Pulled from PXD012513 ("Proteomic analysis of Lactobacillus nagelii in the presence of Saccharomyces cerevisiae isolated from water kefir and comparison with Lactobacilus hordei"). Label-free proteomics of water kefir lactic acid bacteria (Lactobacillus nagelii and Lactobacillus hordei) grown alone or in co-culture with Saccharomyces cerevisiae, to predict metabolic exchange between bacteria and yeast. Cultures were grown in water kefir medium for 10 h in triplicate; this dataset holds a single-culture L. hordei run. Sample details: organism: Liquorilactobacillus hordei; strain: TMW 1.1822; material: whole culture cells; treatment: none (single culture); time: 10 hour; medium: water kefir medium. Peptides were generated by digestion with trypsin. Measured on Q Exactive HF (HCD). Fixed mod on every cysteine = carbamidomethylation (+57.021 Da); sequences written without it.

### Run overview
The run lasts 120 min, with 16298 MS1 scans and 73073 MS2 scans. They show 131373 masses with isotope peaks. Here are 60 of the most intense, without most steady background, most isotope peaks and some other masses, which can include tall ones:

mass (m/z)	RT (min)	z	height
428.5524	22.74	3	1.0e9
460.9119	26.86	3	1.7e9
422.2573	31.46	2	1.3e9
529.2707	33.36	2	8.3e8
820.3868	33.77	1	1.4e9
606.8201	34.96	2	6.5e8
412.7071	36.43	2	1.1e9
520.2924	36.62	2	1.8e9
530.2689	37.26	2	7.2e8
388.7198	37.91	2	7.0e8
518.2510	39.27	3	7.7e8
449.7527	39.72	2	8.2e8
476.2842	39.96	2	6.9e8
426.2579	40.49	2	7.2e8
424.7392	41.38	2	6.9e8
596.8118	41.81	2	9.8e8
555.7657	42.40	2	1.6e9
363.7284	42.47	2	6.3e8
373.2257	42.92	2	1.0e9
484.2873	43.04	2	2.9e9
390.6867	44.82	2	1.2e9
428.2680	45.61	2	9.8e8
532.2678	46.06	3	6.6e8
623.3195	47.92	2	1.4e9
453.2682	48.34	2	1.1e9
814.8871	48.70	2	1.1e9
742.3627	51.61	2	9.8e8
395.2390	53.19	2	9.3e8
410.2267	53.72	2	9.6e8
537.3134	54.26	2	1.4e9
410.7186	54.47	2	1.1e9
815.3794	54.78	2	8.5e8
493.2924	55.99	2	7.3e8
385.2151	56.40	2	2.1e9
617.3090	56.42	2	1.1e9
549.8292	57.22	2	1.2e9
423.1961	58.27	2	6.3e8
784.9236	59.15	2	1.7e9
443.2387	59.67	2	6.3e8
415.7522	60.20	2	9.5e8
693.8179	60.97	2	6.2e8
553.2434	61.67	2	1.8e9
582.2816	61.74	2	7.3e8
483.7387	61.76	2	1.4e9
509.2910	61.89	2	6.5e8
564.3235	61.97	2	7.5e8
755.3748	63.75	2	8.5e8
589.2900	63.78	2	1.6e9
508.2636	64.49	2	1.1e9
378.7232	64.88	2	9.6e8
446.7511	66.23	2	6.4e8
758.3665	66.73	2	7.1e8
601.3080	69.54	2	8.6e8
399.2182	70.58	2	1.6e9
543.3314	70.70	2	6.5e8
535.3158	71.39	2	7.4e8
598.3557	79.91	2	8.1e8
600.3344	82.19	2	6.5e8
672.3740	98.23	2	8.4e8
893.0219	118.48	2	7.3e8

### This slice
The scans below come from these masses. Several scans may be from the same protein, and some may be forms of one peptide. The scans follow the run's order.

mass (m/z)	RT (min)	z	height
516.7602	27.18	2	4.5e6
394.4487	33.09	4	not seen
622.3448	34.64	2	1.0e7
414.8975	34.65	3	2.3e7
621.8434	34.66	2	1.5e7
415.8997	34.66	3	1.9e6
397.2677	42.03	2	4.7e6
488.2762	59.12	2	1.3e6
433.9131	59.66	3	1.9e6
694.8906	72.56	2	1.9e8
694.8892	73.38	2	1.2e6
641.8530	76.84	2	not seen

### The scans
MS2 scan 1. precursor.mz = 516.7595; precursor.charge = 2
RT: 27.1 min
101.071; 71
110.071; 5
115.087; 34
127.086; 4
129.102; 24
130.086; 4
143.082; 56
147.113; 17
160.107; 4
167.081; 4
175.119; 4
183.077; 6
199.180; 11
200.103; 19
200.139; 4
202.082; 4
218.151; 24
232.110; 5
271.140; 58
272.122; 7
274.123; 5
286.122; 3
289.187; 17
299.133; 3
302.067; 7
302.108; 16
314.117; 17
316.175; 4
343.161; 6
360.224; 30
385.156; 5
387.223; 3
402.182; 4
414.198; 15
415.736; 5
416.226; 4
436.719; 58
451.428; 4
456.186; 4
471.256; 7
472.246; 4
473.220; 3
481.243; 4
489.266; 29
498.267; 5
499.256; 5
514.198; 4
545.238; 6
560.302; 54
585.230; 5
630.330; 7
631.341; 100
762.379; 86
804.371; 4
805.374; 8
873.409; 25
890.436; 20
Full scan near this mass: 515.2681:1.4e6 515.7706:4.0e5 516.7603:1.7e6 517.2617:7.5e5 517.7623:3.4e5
Candidates:
* AAQMAAEAAAK [0.99]
Protein: Small ribosomal subunit protein uS11 (rpsK, A0A3S6QMC6, Liquorilactobacillus hordei)
Marked peaks:
imm Q 101.071
a2 115.087
y1-H2O 129.102
y1-NH3 130.086
b2 143.082
y1 147.113
int AQ 200.103
y2-H2O 200.139
y2 218.151
b3 271.140
int AAE 272.122
int MAA 274.123
y3 289.187
y7(2+) 316.175
int AAEA 343.161
y4 360.224
b4-NH3 385.156
b4 402.182
y9-H2O(2+) 436.719
b5-NH3 456.186
y5-H2O 471.256
b5 473.220
y10(2+) 481.243
y5 489.266
y6 560.302
y7 631.341
y8 762.379
y9-NH3 873.409
y9 890.436

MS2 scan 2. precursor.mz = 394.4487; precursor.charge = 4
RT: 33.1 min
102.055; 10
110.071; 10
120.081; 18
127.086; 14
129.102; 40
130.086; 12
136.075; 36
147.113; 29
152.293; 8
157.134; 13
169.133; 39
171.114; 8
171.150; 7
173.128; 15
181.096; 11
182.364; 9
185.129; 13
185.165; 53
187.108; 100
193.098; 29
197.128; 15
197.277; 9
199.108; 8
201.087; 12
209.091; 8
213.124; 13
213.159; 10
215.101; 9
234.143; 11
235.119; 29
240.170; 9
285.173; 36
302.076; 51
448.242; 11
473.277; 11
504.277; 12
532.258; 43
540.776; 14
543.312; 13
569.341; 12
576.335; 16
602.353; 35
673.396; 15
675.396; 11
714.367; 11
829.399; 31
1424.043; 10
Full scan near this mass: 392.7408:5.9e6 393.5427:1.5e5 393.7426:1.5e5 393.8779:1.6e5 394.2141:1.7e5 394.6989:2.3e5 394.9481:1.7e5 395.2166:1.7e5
Candidates: none found

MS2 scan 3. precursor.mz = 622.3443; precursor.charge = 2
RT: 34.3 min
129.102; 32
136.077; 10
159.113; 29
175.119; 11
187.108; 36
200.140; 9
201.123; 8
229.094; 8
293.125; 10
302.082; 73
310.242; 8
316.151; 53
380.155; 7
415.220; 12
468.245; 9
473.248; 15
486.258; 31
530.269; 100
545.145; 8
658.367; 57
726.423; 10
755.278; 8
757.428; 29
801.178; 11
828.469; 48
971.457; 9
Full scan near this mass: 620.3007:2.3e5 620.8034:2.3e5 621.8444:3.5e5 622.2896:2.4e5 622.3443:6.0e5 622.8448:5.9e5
Candidates:
* SVEVAVKGPGSGR picked at isotope +1 [0.99]
Protein: Small ribosomal subunit protein uS11 (rpsK, A0A3S6QMC6, Liquorilactobacillus hordei)
Marked peaks:
a2 159.113
y1 175.119
b2 187.108
b3 316.151
b4 415.220
b5-H2O 468.245
y5 473.248
b5 486.258
y6 530.269
y7 658.367
y8 757.428
y9 828.469

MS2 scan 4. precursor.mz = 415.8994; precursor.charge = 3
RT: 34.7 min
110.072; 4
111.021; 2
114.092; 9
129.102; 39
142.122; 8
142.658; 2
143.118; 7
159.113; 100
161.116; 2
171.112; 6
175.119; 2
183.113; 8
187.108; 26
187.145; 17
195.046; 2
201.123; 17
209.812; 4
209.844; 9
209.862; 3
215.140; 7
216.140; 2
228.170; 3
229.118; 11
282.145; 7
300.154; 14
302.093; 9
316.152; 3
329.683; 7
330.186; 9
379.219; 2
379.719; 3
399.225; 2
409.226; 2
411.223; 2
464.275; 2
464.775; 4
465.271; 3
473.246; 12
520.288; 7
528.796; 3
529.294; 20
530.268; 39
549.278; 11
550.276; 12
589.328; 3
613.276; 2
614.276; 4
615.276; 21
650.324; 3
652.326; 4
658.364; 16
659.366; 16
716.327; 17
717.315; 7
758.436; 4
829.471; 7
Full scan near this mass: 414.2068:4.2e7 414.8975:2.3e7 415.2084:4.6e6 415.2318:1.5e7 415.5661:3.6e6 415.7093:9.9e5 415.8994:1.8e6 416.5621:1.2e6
Candidates:
* SVEVAVKGPGSGR picked at isotope +3 [0.99]
Protein: Small ribosomal subunit protein uS11 (rpsK, A0A3S6QMC6, Liquorilactobacillus hordei)
Marked peaks:
a2 159.113
y1 175.119
b2 187.108
int EVA-H2O 282.145
int EVA 300.154
b3 316.152
y7(2+) 329.683
y7(2+)+i 330.186
y8(2+) 379.219
y8(2+)+i 379.719
int VEVA 399.225
p-NH3(3+) 409.226
y10(2+) 464.275
y10(2+)+i 464.775
y5 473.246
y11(2+) 528.796
y11(2+)+i 529.294
y6 530.268
y7 658.364
y7+i 659.366

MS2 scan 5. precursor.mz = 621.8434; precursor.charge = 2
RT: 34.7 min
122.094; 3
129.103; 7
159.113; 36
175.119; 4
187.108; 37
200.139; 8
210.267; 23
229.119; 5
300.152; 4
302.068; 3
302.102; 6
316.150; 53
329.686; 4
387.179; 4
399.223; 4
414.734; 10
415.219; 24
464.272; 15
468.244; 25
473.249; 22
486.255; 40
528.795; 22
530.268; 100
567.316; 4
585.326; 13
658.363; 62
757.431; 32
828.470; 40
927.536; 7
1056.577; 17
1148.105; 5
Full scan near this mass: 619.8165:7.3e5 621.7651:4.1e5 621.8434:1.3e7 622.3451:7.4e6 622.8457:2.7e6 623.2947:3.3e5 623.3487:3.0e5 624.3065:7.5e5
Candidates:
* SVEVAVKGPGSGR [0.99]
Protein: Small ribosomal subunit protein uS11 (rpsK, A0A3S6QMC6, Liquorilactobacillus hordei)
Marked peaks:
a2 159.113
y1 175.119
b2 187.108
int VE 229.119
int EVA 300.152
b3 316.150
y7(2+) 329.686
int VEVA 399.223
y9(2+) 414.734
b4 415.219
y10(2+) 464.272
b5-H2O 468.244
y5 473.249
b5 486.255
y11(2+) 528.795
y6 530.268
b6-H2O 567.316
b6 585.326
y7 658.363
y8 757.431
y9 828.470
y10 927.536
y11 1056.577

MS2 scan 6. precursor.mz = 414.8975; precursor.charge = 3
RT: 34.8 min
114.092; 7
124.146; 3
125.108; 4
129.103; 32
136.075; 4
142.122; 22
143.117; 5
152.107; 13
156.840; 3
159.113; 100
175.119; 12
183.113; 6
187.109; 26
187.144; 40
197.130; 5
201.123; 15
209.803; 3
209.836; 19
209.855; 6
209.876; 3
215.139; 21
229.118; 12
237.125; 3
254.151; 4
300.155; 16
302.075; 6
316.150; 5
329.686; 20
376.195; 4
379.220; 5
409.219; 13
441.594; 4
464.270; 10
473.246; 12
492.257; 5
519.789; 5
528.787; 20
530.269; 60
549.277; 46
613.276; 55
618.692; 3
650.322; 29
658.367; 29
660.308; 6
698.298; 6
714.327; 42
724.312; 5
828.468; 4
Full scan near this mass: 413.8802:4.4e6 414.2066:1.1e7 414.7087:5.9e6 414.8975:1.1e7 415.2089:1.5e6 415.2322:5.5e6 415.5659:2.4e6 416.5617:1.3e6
The same neutral mass as scan 5, at another charge and at about the same time. Shared peaks include scan 5's b3, y1, y5, y6, y7, y7(2+), y9 and y10(2+).
Candidates:
* SVEVAVKGPGSGR [0.99]
Protein: Small ribosomal subunit protein uS11 (rpsK, A0A3S6QMC6, Liquorilactobacillus hordei)
Marked peaks:
a2 159.113
y1 175.119
b2 187.109
int VE-CO 201.123
int VE 229.118
y5(2+) 237.125
int EVA 300.155
b3 316.150
y7(2+) 329.686
y4 376.195
y8(2+) 379.220
p-NH3(3+) 409.219
y10(2+) 464.270
y5 473.246
y11-H2O(2+) 519.789
y6 530.269
y7 658.367
y9 828.468

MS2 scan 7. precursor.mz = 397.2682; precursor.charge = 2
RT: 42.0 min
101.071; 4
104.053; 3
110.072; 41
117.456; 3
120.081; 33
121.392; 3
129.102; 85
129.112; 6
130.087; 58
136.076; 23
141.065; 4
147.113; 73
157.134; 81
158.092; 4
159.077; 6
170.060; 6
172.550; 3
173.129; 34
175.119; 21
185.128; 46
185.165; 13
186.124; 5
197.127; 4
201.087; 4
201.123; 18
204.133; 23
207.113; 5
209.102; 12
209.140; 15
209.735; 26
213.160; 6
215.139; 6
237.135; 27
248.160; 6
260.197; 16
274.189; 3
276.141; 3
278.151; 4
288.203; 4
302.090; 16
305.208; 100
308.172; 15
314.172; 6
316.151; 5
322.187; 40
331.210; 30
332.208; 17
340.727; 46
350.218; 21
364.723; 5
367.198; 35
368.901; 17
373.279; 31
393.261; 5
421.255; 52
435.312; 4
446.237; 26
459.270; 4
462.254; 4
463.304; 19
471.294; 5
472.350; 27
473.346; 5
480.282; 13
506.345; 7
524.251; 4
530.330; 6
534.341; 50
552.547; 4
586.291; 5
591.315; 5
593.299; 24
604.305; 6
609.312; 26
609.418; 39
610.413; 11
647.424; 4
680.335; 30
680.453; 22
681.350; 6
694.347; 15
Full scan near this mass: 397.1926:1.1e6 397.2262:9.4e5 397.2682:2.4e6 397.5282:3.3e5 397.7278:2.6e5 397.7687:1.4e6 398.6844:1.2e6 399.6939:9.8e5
Candidates:
* LAHVLLK [0.99]
Protein: Ribonuclease P protein component (rnpA, A0A3S6QRW3, Liquorilactobacillus hordei)
Marked peaks:
imm H 110.072
y1-H2O 129.102
y1-NH3 130.087
y1 147.113
a2 157.134
b2 185.128
int VL-CO 185.165
int AH 209.102
int HV-CO 209.140
int VL 213.160
int HV 237.135
y2 260.197
y5(2+) 305.208
int AHV 308.172
b3 322.187
y6(2+) 340.727
int HVL 350.218
y3 373.279
a4 393.261
b4 421.255
int HVLL 463.304
y4 472.350
a5 506.345
b5 534.341
b6 647.424

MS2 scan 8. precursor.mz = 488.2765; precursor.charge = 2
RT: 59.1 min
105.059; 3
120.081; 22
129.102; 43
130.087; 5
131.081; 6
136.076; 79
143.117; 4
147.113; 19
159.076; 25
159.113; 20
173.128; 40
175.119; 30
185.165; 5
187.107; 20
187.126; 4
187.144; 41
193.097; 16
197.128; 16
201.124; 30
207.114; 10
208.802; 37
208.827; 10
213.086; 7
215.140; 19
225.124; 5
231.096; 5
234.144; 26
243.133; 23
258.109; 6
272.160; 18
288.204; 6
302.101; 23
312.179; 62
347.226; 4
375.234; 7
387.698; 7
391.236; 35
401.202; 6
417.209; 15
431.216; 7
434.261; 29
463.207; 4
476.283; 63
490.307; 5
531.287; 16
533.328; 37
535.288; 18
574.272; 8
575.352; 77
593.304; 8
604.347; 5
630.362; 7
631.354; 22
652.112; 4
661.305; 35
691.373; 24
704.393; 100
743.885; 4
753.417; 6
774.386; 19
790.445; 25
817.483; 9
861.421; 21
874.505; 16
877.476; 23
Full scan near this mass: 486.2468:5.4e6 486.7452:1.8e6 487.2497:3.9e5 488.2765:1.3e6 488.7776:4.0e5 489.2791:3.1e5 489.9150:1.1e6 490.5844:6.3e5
Candidates:
* TGLEVTSIR [0.99]
Protein: Small ribosomal subunit protein uS11 (rpsK, A0A3S6QMC6, Liquorilactobacillus hordei)
Marked peaks:
a2 131.081
b2 159.076
y1 175.119
b3 272.160
y2 288.204
y3 375.234
b4 401.202
y4 476.283
y5 575.352
y6 704.393
y7 817.483
y8 874.505

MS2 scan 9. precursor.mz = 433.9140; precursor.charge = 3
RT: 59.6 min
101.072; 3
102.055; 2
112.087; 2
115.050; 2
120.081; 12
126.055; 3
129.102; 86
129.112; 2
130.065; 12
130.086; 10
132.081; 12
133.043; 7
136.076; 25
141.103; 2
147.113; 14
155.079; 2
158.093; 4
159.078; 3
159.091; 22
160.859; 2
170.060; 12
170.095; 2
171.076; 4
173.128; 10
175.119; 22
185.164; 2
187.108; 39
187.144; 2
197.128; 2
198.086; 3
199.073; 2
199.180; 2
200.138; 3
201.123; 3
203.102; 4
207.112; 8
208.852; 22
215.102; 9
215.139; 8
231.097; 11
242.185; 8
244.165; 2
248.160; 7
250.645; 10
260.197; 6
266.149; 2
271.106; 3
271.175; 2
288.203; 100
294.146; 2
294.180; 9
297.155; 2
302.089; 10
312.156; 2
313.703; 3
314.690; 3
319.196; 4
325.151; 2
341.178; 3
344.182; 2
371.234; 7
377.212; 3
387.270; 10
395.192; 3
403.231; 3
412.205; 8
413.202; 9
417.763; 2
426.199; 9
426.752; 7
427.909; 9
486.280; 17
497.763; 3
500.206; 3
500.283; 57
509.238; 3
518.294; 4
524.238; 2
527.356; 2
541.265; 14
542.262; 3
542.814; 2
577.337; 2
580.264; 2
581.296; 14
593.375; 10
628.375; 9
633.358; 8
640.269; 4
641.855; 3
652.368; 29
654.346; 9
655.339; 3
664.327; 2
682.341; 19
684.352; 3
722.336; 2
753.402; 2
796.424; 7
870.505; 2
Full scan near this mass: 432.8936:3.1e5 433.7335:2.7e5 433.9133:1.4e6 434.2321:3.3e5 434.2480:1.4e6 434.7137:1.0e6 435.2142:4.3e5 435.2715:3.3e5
Candidates:
* QSLTELKPDLR [0.99]
Protein: Ribonuclease P protein component (rnpA, A0A3S6QRW3, Liquorilactobacillus hordei)
Marked peaks:
a1 101.072
imm E 102.055
imm R-NH3 112.087
imm R 129.112
y1-NH3 158.093
y1 175.119
b2-H2O 198.086
b2-NH3 199.073
y4(2+) 250.645
y2-NH3 271.175
y2 288.203
b3-NH3 312.156
y5(2+) 314.690
int LTE 344.182
y6(2+) 371.234
y3 403.231
b4-NH3 413.202
y7-H2O(2+) 426.752
p-H2O(3+) 427.909
y8(2+) 486.280
b9-H2O(2+) 497.763
y4 500.283
b5-H2O 541.265
y10-H2O(2+) 577.337
y5 628.375
b6-H2O 654.346
y7 870.505

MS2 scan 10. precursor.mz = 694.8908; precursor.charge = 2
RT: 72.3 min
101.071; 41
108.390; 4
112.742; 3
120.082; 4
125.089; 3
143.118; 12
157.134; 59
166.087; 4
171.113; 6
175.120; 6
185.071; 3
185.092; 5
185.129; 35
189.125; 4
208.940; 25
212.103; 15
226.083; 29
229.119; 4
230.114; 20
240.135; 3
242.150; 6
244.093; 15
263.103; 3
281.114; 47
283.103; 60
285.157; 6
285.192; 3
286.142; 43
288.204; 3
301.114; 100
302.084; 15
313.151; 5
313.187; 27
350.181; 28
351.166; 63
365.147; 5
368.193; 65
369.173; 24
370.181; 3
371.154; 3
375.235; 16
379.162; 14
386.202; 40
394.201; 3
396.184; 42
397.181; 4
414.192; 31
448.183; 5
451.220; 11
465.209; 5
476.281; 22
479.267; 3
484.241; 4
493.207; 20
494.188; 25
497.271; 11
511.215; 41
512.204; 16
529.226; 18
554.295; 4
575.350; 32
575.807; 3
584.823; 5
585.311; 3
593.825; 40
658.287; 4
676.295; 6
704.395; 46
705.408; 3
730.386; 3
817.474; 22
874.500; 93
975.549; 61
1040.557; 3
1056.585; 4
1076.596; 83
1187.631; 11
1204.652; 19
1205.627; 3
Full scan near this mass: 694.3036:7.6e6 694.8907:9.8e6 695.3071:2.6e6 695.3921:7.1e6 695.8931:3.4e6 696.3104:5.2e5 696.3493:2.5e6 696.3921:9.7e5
Against scan 8, this peptide measures about 413.23 Da heavier. Recurring here: that scan's y1, y2, y3, y4, y5, y6, y7 and y8.
Candidates:
* ALQTTGLEVTSIR [0.99]
Protein: Small ribosomal subunit protein uS11 (rpsK, A0A3S6QMC6, Liquorilactobacillus hordei)
Marked peaks:
imm Q 101.071
a2 157.134
y1 175.120
b2 185.129
a3 285.192
y2 288.204
b3 313.187
y3 375.235
y4 476.281
y9-H2O(2+) 479.267
b5-H2O 497.271
b6-H2O 554.295
y5 575.350
y11-H2O(2+) 593.825
y6 704.395
y7 817.474
y8 874.500
y9 975.549
y10 1076.596
y11-NH3 1187.631
y11 1204.652

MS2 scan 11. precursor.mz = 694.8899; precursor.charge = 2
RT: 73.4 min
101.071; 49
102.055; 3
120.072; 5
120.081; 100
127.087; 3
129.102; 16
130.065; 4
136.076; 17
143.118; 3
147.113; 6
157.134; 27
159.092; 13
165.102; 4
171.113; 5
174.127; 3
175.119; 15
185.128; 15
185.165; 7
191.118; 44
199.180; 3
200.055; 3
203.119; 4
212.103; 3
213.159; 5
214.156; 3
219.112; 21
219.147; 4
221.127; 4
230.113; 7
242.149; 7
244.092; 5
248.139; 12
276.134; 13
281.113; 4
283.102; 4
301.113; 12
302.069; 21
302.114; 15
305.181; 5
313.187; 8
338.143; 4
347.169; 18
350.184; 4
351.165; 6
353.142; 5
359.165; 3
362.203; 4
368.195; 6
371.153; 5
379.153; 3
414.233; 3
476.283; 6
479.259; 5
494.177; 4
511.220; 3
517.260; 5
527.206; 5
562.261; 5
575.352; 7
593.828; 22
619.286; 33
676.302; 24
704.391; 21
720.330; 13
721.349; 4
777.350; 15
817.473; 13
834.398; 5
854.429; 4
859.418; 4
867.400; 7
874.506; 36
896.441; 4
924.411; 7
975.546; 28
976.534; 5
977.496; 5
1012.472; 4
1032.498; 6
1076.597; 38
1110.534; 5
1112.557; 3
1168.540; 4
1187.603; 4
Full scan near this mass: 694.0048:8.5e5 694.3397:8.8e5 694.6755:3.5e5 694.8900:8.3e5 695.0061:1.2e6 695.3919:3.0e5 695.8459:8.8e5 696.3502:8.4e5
Same precursor as scan 10. The peaks in common include that scan's y1, y4, y5, y6, y7, y8, y9 and y10.
Candidates:
* ALQTTGLEVTSIR [0.99]
Protein: Small ribosomal subunit protein uS11 (rpsK, A0A3S6QMC6, Liquorilactobacillus hordei)
Marked peaks:
imm Q 101.071
imm E 102.055
a2 157.134
y1 175.119
b2 185.128
b3 313.187
b4 414.233
y4 476.283
y5 575.352
y11-H2O(2+) 593.828
y6 704.391
y7 817.473
y8 874.506
y9 975.546
y10 1076.597

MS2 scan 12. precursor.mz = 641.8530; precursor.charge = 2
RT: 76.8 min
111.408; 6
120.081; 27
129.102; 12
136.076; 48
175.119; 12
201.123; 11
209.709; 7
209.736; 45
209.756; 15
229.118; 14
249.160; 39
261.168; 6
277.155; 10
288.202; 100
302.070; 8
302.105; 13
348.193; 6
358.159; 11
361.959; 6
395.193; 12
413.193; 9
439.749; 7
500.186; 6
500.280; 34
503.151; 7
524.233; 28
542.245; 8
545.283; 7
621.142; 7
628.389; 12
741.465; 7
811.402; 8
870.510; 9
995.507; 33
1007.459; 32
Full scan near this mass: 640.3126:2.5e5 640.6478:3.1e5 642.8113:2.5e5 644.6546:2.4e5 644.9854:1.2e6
Compared with scan 9, this peptide measures about 17.03 Da lighter. Shared peaks include that scan's y1, y2, y4, y5 and y7.
Candidates:
* (pyro)-QSLTELKPDLR [0.99]
Protein: Ribonuclease P protein component (rnpA, A0A3S6QRW3, Liquorilactobacillus hordei)
Marked peaks:
y1 175.119
int SL 201.123
int DL 229.118
y2 288.202
b4-H2O 395.193
y4 500.280
b5-H2O 524.233
b5 542.245
y5 628.389
y6 741.465
y7 870.510
b9 995.507

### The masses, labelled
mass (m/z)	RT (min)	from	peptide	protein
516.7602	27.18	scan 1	AAQMAAEAAAK	rpsK
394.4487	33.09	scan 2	unlabelled	-
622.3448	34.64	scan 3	SVEVAVKGPGSGR picked at isotope +1	rpsK
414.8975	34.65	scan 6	SVEVAVKGPGSGR	rpsK
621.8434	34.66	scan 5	SVEVAVKGPGSGR	rpsK
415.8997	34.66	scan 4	SVEVAVKGPGSGR picked at isotope +3	rpsK
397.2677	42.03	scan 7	LAHVLLK	rnpA
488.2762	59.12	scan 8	TGLEVTSIR	rpsK
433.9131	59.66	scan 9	QSLTELKPDLR	rnpA
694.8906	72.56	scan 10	ALQTTGLEVTSIR	rpsK
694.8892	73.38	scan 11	ALQTTGLEVTSIR	rpsK
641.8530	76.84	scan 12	(pyro)-QSLTELKPDLR	rnpA

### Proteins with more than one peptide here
- Scans 1, 3, 4, 5, 6, 8, 10 and 11: 4 peptides of Small ribosomal subunit protein uS11 (rpsK, A0A3S6QMC6, Liquorilactobacillus hordei). These scans cover residues 62-72, 81-93 and 99-111 of its 129 residues.
- Scans 7, 9 and 12: 2 peptides of Ribonuclease P protein component (rnpA, A0A3S6QRW3, Liquorilactobacillus hordei). These scans cover residues 66-76 and 107-113 of its 113 residues.